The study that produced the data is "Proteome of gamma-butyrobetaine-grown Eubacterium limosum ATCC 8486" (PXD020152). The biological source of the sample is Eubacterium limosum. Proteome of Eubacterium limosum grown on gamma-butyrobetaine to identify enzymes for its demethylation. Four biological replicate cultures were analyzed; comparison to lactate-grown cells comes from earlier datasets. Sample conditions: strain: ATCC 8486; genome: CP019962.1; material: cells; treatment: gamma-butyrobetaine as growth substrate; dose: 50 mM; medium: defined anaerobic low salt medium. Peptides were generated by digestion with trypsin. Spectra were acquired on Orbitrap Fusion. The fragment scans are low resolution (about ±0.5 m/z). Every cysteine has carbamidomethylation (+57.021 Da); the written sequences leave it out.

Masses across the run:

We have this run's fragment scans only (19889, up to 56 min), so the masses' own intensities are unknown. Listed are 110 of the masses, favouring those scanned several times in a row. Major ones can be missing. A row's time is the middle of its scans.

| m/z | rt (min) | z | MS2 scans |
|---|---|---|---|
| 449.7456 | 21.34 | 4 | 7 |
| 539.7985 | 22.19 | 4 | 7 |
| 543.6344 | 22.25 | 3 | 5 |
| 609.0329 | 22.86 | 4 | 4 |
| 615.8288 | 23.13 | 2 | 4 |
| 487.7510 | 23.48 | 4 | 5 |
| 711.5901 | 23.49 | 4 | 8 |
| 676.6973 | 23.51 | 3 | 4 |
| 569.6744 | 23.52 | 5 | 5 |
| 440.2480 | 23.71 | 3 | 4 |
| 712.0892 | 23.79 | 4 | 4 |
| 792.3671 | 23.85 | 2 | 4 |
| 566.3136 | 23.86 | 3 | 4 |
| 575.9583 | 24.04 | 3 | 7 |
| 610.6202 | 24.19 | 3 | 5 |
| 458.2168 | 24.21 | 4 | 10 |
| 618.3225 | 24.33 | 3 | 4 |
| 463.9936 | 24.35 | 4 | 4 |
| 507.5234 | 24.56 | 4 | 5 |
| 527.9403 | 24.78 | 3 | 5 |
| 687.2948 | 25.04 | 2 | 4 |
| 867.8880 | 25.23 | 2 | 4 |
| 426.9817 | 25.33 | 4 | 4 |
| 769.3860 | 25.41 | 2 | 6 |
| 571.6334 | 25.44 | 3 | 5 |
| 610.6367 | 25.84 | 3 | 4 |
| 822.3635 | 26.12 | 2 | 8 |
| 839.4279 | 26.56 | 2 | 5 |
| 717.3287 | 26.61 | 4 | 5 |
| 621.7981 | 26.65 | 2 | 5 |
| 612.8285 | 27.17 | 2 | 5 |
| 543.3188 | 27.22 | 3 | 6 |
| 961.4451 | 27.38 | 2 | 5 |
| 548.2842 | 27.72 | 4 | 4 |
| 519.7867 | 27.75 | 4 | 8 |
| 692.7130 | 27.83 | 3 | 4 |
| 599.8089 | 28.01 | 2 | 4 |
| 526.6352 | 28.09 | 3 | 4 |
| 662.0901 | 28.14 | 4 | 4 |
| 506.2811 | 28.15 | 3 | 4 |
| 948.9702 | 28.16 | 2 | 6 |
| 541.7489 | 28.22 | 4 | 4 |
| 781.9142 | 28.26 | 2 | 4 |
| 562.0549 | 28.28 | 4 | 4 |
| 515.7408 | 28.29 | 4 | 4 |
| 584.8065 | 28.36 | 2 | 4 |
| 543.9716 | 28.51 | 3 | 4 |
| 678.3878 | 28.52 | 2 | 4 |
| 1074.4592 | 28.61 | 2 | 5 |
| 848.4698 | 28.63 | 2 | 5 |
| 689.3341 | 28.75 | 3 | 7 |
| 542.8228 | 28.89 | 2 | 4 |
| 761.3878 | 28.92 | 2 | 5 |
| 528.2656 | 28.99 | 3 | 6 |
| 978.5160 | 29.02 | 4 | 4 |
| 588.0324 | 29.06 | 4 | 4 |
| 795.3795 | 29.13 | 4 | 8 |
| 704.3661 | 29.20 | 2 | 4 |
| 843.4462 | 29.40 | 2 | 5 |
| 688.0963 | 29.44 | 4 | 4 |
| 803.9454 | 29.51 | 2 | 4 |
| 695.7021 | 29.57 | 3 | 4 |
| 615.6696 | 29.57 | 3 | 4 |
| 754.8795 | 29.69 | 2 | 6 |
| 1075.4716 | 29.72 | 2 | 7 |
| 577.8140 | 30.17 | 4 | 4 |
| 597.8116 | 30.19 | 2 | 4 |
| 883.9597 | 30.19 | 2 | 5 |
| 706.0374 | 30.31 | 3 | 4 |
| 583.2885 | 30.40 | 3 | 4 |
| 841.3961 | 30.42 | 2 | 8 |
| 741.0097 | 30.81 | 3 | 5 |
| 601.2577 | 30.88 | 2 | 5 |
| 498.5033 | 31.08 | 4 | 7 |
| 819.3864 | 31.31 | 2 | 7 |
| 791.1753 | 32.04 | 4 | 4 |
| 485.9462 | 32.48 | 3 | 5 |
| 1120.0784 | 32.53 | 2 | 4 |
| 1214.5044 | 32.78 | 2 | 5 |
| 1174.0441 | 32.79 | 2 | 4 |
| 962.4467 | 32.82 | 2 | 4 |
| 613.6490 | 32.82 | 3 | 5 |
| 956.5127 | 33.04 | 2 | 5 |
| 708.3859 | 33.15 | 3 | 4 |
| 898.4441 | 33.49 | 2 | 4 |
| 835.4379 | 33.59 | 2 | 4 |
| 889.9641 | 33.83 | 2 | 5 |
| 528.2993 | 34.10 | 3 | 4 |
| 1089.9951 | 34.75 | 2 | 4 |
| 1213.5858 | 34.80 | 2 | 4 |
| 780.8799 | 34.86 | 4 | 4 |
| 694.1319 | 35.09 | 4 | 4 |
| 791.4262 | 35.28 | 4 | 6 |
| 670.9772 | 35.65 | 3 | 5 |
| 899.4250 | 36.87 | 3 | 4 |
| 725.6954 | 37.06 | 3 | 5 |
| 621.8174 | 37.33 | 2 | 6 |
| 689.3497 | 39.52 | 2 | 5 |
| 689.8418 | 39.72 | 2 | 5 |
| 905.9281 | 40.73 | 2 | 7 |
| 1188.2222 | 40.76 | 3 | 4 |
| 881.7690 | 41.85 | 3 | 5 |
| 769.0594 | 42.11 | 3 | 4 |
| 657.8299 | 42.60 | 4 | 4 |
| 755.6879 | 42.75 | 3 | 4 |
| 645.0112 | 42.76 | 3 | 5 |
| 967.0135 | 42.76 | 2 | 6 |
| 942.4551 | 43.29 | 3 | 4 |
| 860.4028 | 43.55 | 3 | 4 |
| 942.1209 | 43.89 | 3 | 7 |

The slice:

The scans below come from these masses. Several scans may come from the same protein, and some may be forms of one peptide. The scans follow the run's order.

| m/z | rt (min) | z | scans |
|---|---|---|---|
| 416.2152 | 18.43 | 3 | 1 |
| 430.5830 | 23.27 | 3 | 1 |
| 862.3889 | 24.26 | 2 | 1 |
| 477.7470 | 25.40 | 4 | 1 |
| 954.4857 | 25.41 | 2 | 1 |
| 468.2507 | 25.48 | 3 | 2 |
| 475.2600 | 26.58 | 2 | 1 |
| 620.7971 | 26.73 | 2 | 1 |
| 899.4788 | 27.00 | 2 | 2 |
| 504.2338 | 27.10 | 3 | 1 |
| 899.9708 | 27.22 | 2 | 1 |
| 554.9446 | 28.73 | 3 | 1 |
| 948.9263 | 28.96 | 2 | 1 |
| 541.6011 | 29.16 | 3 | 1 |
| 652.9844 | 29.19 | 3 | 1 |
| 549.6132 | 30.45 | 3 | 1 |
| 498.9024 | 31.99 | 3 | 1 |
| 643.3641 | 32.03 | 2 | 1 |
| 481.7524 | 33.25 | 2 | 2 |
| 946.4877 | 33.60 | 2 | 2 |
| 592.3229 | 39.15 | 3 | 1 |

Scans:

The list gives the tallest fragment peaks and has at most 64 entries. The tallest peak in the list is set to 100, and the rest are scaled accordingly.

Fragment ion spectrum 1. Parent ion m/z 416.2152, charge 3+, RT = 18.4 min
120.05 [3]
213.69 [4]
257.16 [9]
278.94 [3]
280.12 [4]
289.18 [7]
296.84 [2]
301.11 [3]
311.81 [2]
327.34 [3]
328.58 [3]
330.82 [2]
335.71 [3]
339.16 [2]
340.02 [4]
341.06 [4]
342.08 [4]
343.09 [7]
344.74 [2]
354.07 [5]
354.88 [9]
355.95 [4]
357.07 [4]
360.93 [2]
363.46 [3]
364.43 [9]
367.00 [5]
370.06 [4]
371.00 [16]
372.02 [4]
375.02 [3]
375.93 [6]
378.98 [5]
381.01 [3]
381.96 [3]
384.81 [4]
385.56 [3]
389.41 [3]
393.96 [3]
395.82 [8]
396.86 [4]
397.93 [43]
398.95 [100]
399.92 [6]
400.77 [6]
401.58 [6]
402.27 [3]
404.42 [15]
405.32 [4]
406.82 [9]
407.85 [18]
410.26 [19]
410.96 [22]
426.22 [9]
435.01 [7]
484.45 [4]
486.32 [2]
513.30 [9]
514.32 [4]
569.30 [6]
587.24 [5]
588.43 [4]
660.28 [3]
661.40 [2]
Fragment matches: y2 (289.18); y3 (426.22); y4 (513.30); y4^2 (257.16); y5 (660.28); b4 (486.32); b5 (587.24); p-18^3 (410.26); imm F (120.05); y4 isotope (514.32)
First choice: IRDTTFSHNR
Probability: 99%

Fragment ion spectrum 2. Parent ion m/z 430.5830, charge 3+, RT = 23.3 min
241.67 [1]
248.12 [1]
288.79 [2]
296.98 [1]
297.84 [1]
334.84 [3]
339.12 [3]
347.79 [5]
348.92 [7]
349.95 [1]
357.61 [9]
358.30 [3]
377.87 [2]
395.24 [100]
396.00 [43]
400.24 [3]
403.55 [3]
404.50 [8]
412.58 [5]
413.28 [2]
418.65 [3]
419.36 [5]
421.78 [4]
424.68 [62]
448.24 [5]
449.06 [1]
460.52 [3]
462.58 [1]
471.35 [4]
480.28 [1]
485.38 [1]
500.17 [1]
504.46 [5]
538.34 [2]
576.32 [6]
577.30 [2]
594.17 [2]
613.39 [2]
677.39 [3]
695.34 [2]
Fragment matches: y4 (448.24); y5 (576.32); y5^2 (288.79); y6 (677.39); y7^2 (395.24); y8^2 (460.52); b5 (613.39); b6^2 (357.61); b7^2 (421.78); b8^2 (471.35); p-18^3 (424.68); y4 isotope (449.06); y5 isotope (577.30)
First choice: KIEELTQVTTK
Probability: 99%

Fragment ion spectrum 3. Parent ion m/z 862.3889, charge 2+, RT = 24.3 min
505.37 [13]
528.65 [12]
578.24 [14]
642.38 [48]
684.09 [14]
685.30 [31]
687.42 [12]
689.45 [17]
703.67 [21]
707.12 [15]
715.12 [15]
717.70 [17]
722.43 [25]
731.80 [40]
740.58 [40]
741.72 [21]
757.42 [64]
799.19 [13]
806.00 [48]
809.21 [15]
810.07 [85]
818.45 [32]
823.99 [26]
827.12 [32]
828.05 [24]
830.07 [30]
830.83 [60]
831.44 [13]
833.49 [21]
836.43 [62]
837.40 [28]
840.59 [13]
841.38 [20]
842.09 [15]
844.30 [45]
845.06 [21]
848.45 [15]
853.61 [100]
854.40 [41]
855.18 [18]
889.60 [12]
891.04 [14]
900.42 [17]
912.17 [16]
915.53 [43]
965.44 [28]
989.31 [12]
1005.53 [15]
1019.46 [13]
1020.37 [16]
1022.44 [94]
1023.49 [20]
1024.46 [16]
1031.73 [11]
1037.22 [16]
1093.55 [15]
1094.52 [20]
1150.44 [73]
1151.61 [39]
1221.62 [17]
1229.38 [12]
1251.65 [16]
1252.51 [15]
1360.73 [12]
Fragment matches: y5 (578.24); y6 (707.12); y7 (836.43); y8 (965.44); y9 (1022.44); y10 (1093.55); y11 (1150.44); y12 (1251.65); y15^2 (740.58); y16^2 (806.00); p-18^2 (853.61); y7 isotope (837.40); y9 isotope (1023.49); y11 isotope (1151.61); y12 isotope (1252.51)
First choice: LMGGNTGAGEEECASIK
Probability: 99%

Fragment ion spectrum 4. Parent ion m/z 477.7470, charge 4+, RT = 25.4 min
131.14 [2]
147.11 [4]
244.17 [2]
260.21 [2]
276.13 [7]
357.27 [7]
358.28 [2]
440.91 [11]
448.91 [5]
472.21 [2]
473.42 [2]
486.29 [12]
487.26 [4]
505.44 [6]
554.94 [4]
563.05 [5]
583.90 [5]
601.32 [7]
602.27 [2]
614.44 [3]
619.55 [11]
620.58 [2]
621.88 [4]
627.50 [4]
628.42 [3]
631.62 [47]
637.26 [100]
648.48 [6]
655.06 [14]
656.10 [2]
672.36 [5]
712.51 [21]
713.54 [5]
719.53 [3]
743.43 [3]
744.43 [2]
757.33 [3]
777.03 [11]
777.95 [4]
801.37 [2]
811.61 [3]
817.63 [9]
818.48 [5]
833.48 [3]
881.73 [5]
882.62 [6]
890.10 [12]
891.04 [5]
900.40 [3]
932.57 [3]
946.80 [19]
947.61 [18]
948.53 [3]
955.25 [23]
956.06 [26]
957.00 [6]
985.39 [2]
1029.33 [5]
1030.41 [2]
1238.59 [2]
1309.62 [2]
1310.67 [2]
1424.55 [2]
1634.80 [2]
Fragment matches: y1 (147.11); y2 (260.21); y7^2 (448.91); y9^2 (563.05); y10^2 (627.50); y15^2 (890.10); b6 (655.06); b6-18 (637.26); b6 isotope (656.10)
First choice: EEVPEAEVEHEKEILK
Probability: 98%

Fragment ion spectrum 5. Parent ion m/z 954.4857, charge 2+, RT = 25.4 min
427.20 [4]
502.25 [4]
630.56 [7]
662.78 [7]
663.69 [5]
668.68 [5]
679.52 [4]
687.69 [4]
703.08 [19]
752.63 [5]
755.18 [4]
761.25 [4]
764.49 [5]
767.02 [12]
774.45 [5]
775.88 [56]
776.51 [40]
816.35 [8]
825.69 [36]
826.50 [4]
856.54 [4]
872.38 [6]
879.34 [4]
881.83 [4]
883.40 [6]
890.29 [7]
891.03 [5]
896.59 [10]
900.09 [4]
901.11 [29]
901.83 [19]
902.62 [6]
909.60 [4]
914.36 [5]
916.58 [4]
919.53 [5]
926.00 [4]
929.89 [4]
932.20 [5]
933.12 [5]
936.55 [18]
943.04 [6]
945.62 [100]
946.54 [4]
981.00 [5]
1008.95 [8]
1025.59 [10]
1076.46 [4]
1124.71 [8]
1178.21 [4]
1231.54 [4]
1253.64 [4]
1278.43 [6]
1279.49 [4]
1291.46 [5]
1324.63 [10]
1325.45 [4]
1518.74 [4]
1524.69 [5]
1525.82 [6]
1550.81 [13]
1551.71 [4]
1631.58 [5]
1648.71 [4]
Fragment matches: y4 (502.25); y5 (630.56); y7 (896.59); y8 (1025.59); y9 (1124.71); y10 (1253.64); y11 (1324.63); y13 (1550.81); y13^2 (775.88); y14^2 (825.69); b8 (883.40); b11 (1278.43); b14 (1648.71); y13-18^2 (767.02); b13-17 (1518.74); a4 (427.20); p-18^2 (945.62); b11 isotope (1279.49); y11 isotope (1325.45); y13 isotope (1551.71)
First choice: EEVPEAEVEHEKEILK
Probability: 99%

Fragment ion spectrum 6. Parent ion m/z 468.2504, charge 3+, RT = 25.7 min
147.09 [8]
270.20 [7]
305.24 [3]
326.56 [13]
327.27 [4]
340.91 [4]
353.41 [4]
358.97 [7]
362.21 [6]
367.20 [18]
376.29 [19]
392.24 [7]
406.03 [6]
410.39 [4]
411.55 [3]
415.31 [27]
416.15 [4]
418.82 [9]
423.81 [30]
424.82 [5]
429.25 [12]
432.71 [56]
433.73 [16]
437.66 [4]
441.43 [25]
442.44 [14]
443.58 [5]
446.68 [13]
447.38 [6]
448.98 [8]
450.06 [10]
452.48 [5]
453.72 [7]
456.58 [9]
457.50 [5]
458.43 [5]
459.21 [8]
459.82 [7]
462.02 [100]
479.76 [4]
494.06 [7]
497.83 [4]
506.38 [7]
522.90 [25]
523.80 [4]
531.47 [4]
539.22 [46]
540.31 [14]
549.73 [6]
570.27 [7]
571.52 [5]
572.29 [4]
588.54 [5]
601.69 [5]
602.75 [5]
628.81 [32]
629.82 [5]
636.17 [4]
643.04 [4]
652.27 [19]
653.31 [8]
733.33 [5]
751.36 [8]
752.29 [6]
Fragment matches: y1 (147.09); y3 (305.24); y4 (392.24); y5 (539.22); y6^2 (326.56); y7^2 (362.21); b7 (751.36); b7^2 (376.29); b8^2 (432.71); b12^2 (628.81); b7-18^2 (367.20); b8-18^2 (423.81); y6 or y12^2 (652.27); y5 isotope (540.31)
First choice: VHQIDSAIFSGTK
Probability: 99%

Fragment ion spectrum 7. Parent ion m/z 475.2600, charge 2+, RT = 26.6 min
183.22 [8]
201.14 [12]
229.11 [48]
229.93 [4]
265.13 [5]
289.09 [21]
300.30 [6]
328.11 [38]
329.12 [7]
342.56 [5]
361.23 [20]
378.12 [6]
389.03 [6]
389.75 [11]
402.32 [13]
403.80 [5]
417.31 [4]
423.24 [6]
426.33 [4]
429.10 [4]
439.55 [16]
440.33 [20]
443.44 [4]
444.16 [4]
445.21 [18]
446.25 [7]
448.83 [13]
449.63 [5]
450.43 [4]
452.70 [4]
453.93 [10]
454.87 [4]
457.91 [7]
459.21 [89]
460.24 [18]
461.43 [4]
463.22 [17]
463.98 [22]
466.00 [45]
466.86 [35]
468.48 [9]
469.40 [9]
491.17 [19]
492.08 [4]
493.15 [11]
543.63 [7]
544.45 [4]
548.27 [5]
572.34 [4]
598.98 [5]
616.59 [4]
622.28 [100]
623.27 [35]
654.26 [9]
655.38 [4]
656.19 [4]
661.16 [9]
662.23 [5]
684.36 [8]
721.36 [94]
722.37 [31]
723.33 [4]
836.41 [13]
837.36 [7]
Fragment matches: y2 (289.09); y3 (402.32); y4 (459.21); y5 (622.28); y6 (721.36); y6^2 (361.23); y7 (836.41); b2 (229.11); b3 (328.11); b4 (491.17); b5 (548.27); a2 (201.14); a4 (463.22); p-18^2 (466.00); y4 isotope (460.24); b4 isotope (492.08); y5 isotope (623.27); y6 isotope (722.37); y7 isotope (837.36)
First choice: IDVYGINR
Probability: 99%

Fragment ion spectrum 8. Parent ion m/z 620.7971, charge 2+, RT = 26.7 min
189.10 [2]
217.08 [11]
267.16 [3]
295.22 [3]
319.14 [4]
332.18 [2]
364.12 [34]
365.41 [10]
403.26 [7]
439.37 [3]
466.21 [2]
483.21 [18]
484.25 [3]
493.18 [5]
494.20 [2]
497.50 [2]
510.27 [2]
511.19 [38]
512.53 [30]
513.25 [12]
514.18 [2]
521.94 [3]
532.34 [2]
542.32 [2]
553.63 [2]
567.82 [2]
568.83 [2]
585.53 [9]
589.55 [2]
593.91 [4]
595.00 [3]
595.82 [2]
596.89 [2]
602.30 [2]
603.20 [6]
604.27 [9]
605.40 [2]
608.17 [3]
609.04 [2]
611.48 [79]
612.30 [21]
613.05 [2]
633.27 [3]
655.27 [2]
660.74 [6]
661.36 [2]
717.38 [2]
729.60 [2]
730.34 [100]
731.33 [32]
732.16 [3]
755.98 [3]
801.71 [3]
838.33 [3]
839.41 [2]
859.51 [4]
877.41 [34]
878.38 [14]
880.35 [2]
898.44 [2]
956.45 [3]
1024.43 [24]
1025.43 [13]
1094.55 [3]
Fragment matches: y3 (332.18); y4 (403.26); y6 (633.27); y7 (730.34); y8 (877.41); y8^2 (439.37); y9 (1024.43); y9^2 (513.25); b2 (217.08); b3 (364.12); b4 (511.19); b5 (608.17); b7 (838.33); b10 (1094.55); y8-18 (859.51); b4-18 (493.18); a2 (189.10); a4 (483.21); p-18^2 (611.48); y7 isotope (731.33); b7 isotope (839.41); y8 isotope (878.38); y9 isotope (1025.43)
First choice: SEFFPTEAGQK
Probability: 99%

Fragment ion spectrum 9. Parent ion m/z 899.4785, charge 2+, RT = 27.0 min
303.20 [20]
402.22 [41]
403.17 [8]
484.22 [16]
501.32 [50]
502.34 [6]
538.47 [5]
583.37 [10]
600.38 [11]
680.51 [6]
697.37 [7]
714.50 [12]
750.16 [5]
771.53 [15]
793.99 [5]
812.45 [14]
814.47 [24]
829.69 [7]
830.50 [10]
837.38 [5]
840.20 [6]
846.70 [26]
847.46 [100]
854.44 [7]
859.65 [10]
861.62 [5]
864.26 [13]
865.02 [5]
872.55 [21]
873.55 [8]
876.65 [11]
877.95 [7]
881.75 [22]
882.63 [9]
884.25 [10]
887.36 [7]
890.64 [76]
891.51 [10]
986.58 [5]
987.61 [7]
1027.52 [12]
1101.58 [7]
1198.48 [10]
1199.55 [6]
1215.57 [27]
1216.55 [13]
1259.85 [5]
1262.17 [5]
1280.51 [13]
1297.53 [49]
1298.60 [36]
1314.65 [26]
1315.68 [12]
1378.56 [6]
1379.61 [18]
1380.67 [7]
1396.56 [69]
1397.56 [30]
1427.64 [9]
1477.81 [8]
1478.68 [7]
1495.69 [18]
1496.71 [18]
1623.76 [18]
Fragment matches: y2 (303.20); y3 (402.22); y4 (501.32); y5 (600.38); y7 (771.53); y8 (872.55); y9 (986.58); y10 (1101.58); y11 (1215.57); y12 (1314.65); y13 (1427.64); y14^2 (750.16); y15^2 (814.47); y16^2 (864.26); b5 (484.22); b6 (583.37); b8 (812.45); b10 (1027.52); b12 (1198.48); b13 (1297.53); b14 (1396.56); b15 (1495.69); b16 (1623.76); y8-18 (854.44); b7-17 (680.51); b13-17 (1280.51); b14-18 (1378.56); b14-17 (1379.61); b15-18 (1477.81); y6 or y13^2 (714.50); p-18^2 (890.64); y3 isotope (403.17); y4 isotope (502.34); y8 isotope (873.55); b12 isotope (1199.55); y11 isotope (1216.55); b13 isotope (1298.60); y12 isotope (1315.68); b14-17 isotope (1380.67); b14 isotope (1397.56); b15 isotope (1496.71)
First choice: AVEAIVNDNTGNVVVQR
Probability: 99%

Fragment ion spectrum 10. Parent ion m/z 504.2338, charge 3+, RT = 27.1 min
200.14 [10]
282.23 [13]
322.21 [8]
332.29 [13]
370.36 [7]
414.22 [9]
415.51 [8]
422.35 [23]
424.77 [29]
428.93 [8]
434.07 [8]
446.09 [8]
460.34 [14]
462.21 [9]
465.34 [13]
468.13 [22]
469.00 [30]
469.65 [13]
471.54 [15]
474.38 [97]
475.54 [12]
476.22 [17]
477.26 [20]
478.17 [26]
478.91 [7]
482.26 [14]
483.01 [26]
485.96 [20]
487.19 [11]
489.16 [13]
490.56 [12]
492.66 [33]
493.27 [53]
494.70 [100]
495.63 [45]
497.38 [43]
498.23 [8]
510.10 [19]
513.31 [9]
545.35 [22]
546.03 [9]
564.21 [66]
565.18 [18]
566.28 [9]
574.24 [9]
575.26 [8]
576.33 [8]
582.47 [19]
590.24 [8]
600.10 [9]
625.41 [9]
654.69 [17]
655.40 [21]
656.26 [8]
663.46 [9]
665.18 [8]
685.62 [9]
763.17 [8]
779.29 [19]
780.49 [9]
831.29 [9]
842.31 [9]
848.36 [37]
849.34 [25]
Fragment matches: y3 (422.35); y4 (493.27); y5 (564.21); y6 (663.46); y6^2 (332.29); b5 (590.24); b7 (848.36); b7^2 (424.77); b8^2 (474.38); b10^2 (545.35); y4-17 (476.22); y5 isotope (565.18); b7 isotope (849.34)
First choice: QENFAEEVAAQM[+15.9949]K
Probability: 90%

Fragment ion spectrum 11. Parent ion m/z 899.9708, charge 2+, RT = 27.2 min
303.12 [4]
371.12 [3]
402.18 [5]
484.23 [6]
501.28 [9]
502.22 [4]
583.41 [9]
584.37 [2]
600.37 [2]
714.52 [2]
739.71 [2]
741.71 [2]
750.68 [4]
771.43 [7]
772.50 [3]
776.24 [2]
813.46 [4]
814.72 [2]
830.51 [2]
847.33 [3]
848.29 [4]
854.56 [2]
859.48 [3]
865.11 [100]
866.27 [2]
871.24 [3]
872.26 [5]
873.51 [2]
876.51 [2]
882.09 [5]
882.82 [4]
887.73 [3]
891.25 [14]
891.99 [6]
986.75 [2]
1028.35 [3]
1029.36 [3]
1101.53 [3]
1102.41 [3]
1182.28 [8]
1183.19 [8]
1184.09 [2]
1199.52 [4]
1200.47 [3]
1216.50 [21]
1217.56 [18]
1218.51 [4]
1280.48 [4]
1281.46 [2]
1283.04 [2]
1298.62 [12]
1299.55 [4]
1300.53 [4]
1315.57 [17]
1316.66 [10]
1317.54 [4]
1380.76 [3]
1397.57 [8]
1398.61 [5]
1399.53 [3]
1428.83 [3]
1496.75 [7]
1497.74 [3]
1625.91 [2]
Relative to scan 9, this peptide measures about 0.98 Da heavier. Shared peaks include that scan's b6, y2, y3, y4, y5, y7 and y10.
Fragment matches: y2 (303.12); y3 (402.18); y4 (501.28); y5 (600.37); y6 (714.52); y7 (771.43); y10 (1101.53); y11 (1216.50); y12 (1315.57); y13 (1428.83); b4 (371.12); b6 (583.41); b8 (813.46); b10 (1028.35); b13 (1298.62); b14 (1397.57); b15 (1496.75); b13-18 (1280.48); b14-17 (1380.76); p-18^2 (891.25); y4 isotope (502.22); b6 isotope (584.37); y7 isotope (772.50); y11 isotope (1217.56); b13 isotope (1299.55); y12 isotope (1316.66); b14 isotope (1398.61); b15 isotope (1497.74)
First choice: AVEAIVN[+0.9840]DNTGNVVVQR
Probability: 95%

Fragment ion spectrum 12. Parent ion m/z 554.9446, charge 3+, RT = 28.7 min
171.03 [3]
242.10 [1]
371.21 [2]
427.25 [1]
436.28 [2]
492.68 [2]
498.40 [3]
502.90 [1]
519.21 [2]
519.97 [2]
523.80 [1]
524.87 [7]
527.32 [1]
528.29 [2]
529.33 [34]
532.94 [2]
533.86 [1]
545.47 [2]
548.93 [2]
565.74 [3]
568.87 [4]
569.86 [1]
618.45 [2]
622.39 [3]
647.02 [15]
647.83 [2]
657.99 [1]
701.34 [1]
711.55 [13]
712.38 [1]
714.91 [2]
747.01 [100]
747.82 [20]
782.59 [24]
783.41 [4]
Fragment matches: y10^2 (568.87); y12^2 (647.02); y13^2 (711.55); y14^2 (747.01); y14^3 (498.40); y15^2 (782.59); b2 (171.03)
First choice: VAAEGVVESYIHM[+15.9949]GGK
Probability: 99%

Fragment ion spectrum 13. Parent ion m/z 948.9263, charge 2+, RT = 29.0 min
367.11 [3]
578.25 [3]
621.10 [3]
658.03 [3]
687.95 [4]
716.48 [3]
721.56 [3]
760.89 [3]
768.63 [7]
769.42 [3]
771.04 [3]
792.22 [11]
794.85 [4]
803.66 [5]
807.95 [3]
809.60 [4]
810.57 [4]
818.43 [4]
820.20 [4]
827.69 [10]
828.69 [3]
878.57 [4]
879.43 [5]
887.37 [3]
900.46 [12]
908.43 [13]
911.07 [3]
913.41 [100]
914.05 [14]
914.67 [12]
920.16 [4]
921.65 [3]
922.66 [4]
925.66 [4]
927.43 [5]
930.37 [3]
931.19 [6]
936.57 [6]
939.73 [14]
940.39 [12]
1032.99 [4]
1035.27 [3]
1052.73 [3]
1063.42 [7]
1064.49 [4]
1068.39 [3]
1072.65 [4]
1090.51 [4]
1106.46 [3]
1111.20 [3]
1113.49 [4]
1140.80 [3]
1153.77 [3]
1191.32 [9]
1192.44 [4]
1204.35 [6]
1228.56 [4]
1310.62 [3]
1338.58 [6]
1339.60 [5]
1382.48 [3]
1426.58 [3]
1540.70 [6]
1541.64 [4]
Fragment matches: y3 (367.11); y6 (716.48); y13 (1426.58); y14 (1540.70); y14^2 (771.04); y15^2 (827.69); b12 (1310.62); p-18^2 (939.73); y14 isotope (1541.64)
First choice: QDLNSFGAYGQQ[+0.9840]GYGYK
Probability: 45%
Close rivals: QDLN[+0.9840]SFGAYGQQGYGYK [15%]; QDLNSFGAYGQ[+0.9840]QGYGYK [10%]

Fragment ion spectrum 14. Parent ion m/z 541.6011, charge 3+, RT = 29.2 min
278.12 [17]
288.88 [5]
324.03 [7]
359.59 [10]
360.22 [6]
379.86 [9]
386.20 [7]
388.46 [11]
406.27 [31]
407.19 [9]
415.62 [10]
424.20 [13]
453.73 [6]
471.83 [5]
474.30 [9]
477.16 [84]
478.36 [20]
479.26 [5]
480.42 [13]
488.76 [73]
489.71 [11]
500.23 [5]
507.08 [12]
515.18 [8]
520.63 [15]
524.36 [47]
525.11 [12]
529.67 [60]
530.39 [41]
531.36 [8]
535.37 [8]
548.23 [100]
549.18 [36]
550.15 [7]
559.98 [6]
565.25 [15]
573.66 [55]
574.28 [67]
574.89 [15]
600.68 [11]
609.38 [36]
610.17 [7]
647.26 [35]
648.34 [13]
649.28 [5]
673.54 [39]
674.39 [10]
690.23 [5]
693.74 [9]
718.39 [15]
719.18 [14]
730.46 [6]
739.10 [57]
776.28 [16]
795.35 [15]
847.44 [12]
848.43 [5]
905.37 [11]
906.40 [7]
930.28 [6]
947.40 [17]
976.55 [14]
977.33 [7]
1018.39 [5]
Fragment matches: y2 (278.12); y3 (406.27); y4 (477.16); y5 (548.23); y7 (776.28); y8 (905.37); b3 (386.20); b4 (500.23); b6 (718.39); b6^2 (359.59); b7 (847.44); b7^2 (424.20); b10^2 (573.66); b11^2 (609.38); b12^2 (673.54); b13^2 (739.10); y7-18^2 (379.86); y9^2 or b8^2 (488.76); y6 or b5 (647.26); y9 or b8 (976.55); y3 isotope (407.19); y5 isotope (549.18); b7 isotope (848.43); y8 isotope (906.40)
First choice: KQENFAEEVAAQMK
Probability: 99%

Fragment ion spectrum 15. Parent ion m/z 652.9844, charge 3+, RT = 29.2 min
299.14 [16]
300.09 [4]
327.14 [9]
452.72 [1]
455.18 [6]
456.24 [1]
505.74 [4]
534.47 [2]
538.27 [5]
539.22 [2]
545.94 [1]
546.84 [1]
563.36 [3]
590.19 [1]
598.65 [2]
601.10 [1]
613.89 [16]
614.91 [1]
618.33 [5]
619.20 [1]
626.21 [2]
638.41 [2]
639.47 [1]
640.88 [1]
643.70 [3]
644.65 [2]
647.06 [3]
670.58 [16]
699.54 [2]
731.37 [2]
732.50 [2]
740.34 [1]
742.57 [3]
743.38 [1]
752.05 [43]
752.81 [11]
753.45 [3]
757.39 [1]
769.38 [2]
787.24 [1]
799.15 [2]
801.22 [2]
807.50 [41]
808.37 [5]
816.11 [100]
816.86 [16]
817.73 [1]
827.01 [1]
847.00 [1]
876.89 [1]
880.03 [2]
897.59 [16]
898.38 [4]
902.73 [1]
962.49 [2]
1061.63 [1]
Fragment matches: y8^2 (505.74); y9^2 (563.36); y10^2 (613.89); y11^2 (670.58); y12^2 (752.05); y13^2 (816.11); b2 (327.14); b3 (455.18); b4 (618.33); b5 (731.37); a2 (299.14); p-18^3 (647.06); b3 isotope (456.24); b4 isotope (619.20)
First choice: YYQYLTDLQDQHIEK
Probability: 99%

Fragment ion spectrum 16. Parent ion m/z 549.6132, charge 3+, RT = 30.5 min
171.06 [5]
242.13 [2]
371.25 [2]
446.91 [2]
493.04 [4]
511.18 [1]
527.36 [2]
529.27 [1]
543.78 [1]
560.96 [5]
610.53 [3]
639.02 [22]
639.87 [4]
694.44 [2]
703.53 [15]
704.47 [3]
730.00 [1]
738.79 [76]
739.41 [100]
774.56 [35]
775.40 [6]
Relative to scan 12, the neutral mass is about 15.99 Da lighter. The peaks in common include scan 12's b2. Shifted by that mass, divided by the ion's charge: that scan's y10^2 to 560.96, y12^2 to 639.02, y13^2 to 703.53, y14^2 to 738.79, y14^3 to 493.04.
Fragment matches: y5 (529.27); y10^2 (560.96); y11^2 (610.53); y12^2 (639.02); y13^2 (703.53); y14^2 (738.79); y14^3 (493.04); y15^2 (774.56); b2 (171.06); b3 (242.13); b4 (371.25)
First choice: VAAEGVVESYIHMGGK
Probability: 99%

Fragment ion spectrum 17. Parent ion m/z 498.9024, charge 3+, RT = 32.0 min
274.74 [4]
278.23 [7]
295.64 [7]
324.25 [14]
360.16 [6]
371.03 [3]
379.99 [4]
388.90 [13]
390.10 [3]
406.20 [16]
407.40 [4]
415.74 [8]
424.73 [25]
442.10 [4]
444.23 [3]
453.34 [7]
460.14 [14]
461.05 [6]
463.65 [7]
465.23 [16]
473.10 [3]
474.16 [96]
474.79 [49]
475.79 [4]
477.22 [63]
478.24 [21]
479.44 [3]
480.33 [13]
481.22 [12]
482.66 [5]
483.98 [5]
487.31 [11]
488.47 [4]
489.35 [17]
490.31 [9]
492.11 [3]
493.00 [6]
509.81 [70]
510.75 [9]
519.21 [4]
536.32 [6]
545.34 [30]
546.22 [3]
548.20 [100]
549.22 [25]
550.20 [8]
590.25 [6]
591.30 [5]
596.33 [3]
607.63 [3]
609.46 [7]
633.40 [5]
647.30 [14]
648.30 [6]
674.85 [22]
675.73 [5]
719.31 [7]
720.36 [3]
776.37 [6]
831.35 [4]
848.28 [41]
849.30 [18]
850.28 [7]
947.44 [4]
Compared with scan 10, the neutral mass is about 15.99 Da lighter. The peaks in common include scan 10's b5, b7, b7^2, b8^2 and b10^2. Moved by the same mass, divided by the ion's charge: scan 10's y3 to 406.20, y4 to 477.22, y5 to 548.20, y6 to 647.30, y6^2 to 324.25.
Fragment matches: y2 (278.23); y3 (406.20); y4 (477.22); y5 (548.20); y6 (647.30); y6^2 (324.25); y7 (776.37); y7^2 (388.90); y8^2 (453.34); b4 (519.21); b5 (590.25); b6 (719.31); b6^2 (360.16); b7 (848.28); b7^2 (424.73); b8 (947.44); b8^2 (474.16); b9^2 (509.81); b10^2 (545.34); y4-17 (460.14); b7-18^2 (415.74); b8-18^2 (465.23); b12^2 or y12-18^2 (674.85); y4-17 isotope (461.05); y4 isotope (478.24); y5 isotope (549.22); y6 isotope (648.30); b6 isotope (720.36); b7 isotope (849.30)
First choice: QENFAEEVAAQMK
Probability: 99%

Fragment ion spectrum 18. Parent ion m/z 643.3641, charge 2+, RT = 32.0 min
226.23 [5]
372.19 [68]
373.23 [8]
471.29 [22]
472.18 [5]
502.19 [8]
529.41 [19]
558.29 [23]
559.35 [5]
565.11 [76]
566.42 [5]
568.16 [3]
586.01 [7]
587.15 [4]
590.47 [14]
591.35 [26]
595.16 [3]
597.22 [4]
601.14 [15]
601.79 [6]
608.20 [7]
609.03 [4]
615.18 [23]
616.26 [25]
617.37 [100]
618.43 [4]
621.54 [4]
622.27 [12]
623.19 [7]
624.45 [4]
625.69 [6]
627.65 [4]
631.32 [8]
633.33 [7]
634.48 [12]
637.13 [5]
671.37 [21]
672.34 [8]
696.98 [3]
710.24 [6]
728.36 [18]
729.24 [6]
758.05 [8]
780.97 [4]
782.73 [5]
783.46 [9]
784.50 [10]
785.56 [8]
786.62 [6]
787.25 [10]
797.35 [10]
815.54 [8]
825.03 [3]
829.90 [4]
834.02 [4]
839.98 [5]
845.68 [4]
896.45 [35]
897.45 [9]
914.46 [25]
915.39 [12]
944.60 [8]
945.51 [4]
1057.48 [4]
Fragment matches: y3 (372.19); y4 (471.29); y5 (558.29); y6 (671.37); y7 (784.50); y8 (944.60); y9 (1057.48); y9^2 (529.41); b4 (502.19); b5 (615.18); b6 (728.36); b7 (815.54); b8 (914.46); b5-18 (597.22); b7-18 (797.35); b8-18 (896.45); p-18^2 (634.48); y3 isotope (373.23); y4 isotope (472.18); y5 isotope (559.35); y6 isotope (672.34); b6 isotope (729.24); b8-18 isotope (897.45); b8 isotope (915.39); y8 isotope (945.51)
First choice: IDICILSVPQK
Probability: 99%

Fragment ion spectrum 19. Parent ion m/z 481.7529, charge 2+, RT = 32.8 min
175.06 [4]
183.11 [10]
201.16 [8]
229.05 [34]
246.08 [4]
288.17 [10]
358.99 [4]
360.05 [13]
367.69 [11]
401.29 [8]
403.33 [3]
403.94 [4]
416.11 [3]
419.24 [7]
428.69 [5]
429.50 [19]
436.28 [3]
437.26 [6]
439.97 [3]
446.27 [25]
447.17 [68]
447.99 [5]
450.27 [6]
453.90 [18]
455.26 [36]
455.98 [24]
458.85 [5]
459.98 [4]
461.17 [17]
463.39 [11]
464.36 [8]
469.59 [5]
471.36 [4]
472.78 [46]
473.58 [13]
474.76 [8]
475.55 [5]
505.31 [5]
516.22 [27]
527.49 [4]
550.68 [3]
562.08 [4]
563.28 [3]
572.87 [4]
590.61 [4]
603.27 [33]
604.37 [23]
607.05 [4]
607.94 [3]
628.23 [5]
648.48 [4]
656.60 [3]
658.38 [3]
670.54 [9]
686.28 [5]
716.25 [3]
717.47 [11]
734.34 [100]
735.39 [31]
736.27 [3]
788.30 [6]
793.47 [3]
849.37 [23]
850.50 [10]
Fragment matches: y1 (175.06); y2 (288.17); y3 (401.29); y4 (516.22); y5 (603.27); y6 (734.34); y6^2 (367.69); y7 (849.37); b2 (229.05); b3 (360.05); b4 (447.17); b5 (562.08); b7 (788.30); y6-18 (716.25); a2 (201.16); p-18^2 (472.78); b4 isotope (447.99); y6 isotope (735.39); y7 isotope (850.50)
First choice: IDMSDLLR
Probability: 99%

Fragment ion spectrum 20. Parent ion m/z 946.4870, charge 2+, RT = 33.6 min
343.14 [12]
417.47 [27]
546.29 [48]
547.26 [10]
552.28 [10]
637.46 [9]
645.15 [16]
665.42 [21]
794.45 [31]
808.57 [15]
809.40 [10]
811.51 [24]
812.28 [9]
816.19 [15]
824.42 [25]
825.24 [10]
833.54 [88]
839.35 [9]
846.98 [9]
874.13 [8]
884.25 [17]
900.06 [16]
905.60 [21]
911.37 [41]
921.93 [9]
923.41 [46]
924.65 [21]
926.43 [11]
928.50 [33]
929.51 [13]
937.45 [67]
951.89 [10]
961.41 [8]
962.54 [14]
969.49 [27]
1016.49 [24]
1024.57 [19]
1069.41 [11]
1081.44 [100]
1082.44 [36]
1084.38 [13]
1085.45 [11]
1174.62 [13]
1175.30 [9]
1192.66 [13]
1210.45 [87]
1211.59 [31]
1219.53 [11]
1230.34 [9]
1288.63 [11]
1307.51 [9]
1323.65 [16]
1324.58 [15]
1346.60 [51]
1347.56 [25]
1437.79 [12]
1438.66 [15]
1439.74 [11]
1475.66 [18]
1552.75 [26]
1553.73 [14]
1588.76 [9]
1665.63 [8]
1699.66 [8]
Fragment matches: y4 (546.29); y5 (645.15); y6 (808.57); y7 (923.41); y8 (1024.57); y9 (1081.44); y10 (1210.45); y11 (1323.65); y12 (1437.79); y13 (1552.75); y14 (1665.63); y14^2 (833.54); b7 (811.51); b9 (969.49); b10 (1084.38); b12 (1346.60); b13 (1475.66); b14 (1588.76); b5-17 (552.28); b6-17 (665.42); b7-17 (794.45); b15-18 (1699.66); p-18^2 (937.45); y4 isotope (547.26); y6 isotope (809.40); y9 isotope (1082.44); b10 isotope (1085.45); y10 isotope (1211.59); y11 isotope (1324.58); b12 isotope (1347.56); y13 isotope (1553.73)
First choice: IIIDNLEGTDYVELER
Probability: 99%

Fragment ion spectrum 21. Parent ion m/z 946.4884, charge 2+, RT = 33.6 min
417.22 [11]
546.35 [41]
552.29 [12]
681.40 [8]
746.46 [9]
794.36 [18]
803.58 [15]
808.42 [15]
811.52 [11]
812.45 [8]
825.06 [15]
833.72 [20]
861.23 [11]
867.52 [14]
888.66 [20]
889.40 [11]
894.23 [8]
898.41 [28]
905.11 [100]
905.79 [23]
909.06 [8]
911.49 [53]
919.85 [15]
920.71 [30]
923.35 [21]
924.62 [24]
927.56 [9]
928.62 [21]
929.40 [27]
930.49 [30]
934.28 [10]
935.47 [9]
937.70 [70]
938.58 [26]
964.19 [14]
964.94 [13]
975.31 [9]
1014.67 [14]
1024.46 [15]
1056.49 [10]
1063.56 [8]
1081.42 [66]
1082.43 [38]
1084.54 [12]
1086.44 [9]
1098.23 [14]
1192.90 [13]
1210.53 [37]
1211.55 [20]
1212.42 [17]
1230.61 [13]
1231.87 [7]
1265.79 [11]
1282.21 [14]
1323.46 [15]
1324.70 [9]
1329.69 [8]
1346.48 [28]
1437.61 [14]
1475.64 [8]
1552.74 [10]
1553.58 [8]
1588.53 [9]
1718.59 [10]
Same precursor as scan 20 and at about the same time. Recurring here: scan 20's y6, y7, y8, y9, y10, y11, y12 and y13.
Fragment matches: y3 (417.22); y4 (546.35); y6 (808.42); y7 (923.35); y8 (1024.46); y9 (1081.42); y10 (1210.53); y11 (1323.46); y12 (1437.61); y13 (1552.74); b7 (811.52); b10 (1084.54); b12 (1346.48); b13 (1475.64); b14 (1588.53); y9-18 (1063.56); b5-17 (552.29); b7-17 (794.36); b11-17 (1230.61); b12-17 (1329.69); p-18^2 (937.70); y9 isotope (1082.43); y10 isotope (1211.55); y13 isotope (1553.58)
First choice: IIIDNLEGTDYVELER
Probability: 99%

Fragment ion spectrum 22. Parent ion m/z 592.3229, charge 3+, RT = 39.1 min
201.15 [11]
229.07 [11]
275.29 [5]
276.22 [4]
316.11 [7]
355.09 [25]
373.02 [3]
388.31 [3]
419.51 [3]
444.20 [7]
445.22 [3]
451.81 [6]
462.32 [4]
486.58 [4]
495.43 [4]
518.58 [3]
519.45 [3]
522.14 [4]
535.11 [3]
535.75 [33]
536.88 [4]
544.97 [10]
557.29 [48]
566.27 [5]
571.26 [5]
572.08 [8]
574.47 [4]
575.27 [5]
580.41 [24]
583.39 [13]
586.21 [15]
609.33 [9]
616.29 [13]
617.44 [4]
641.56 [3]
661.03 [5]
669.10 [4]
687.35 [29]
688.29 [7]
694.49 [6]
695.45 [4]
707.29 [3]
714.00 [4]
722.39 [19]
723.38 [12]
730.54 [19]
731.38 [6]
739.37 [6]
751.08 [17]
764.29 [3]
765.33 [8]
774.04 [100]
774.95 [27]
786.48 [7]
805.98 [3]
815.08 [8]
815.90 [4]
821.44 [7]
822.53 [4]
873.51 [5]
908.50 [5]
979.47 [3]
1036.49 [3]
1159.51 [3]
Fragment matches: y3 (388.31); y5 (616.29); y6 (687.35); y7 (786.48); y8 (873.51); y9 (1036.49); y13^2 (730.54); y14^2 (774.04); b2 (229.07); b3 (316.11); b7 (739.37); b8^2 (451.81); b10^2 (544.97); b11 (1159.51); b11^2 (580.41); b13^2 (694.49); b14^2 (751.08); b15^2 (815.08); b10-18^2 (535.75); b11-18^2 (571.26); a2 (201.15); b7-17 or y13-17^2 (722.39); y14-17^2 or y14-18^2 (765.33); p-18^3 (586.21); y5 isotope (617.44); y6 isotope (688.29)
First choice: DISPLNVYSVADILQK
Probability: 99%

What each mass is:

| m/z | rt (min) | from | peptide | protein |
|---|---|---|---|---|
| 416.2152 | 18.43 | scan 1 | IRDTTFSHNR | pfkA |
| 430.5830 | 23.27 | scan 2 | KIEELTQVTTK | pfkA |
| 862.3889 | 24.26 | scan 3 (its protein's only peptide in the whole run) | LMGGNTGAGEEECASIK | Transcriptional regulator (A0AAC9W4C9) (rests on one peptide) |
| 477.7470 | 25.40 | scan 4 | EEVPEAEVEHEKEILK | tsf |
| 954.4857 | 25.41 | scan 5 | EEVPEAEVEHEKEILK | tsf |
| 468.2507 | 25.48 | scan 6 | VHQIDSAIFSGTK | Type IV pili twitching motility protein PilT (A0AAC9QRI5) |
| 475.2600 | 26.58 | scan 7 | IDVYGINR | pfkA |
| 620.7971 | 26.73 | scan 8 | SEFFPTEAGQK | pfkA |
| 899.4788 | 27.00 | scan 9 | AVEAIVNDNTGNVVVQR | pfkA |
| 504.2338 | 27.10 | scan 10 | QENFAEEVAAQM[+15.9949]K | tsf |
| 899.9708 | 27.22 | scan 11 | AVEAIVN[+0.9840]DNTGNVVVQR | pfkA |
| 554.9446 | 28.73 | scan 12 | VAAEGVVESYIHM[+15.9949]GGK | tsf |
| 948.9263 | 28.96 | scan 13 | QDLNSFGAYGQQ[+0.9840]GYGYK (only a guess) | rex, if the peptide is right |
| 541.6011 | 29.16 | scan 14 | KQENFAEEVAAQMK | tsf |
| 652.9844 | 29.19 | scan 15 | YYQYLTDLQDQHIEK | rex |
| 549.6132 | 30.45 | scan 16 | VAAEGVVESYIHMGGK | tsf |
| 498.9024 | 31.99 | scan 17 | QENFAEEVAAQMK | tsf |
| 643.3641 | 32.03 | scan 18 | IDICILSVPQK | rex |
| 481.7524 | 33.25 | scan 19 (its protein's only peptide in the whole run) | IDMSDLLR | Serpin family protein (A0AAC9QRP7) (rests on one peptide) |
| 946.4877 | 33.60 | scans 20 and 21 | IIIDNLEGTDYVELER | Transcriptional regulator (A0AAC9QS59) |
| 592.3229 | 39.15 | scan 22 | DISPLNVYSVADILQK | pfkA |

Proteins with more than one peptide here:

- Scans 1, 2, 7, 8, 9, 11 and 22: 6 peptides of ATP-dependent 6-phosphofructokinase (pfkA, A0AAC9QW46). These scans cover residues 31-38, 47-62, 72-82, 152-161, 232-242 and 270-286 of its 318 residues.
- Scans 4, 5, 10, 12, 14, 16 and 17: 4 peptides of Elongation factor Ts (tsf, A0AAC9QXP3). These scans cover residues 53-68, 110-125 and 200-213 of its 213 residues.
- Scans 15 and 18: 2 peptides of Redox-sensing transcriptional repressor Rex (rex, A0AAC9W365). These scans cover residues 19-33 and 148-158 of its 214 residues. Scan 13 may belong here too.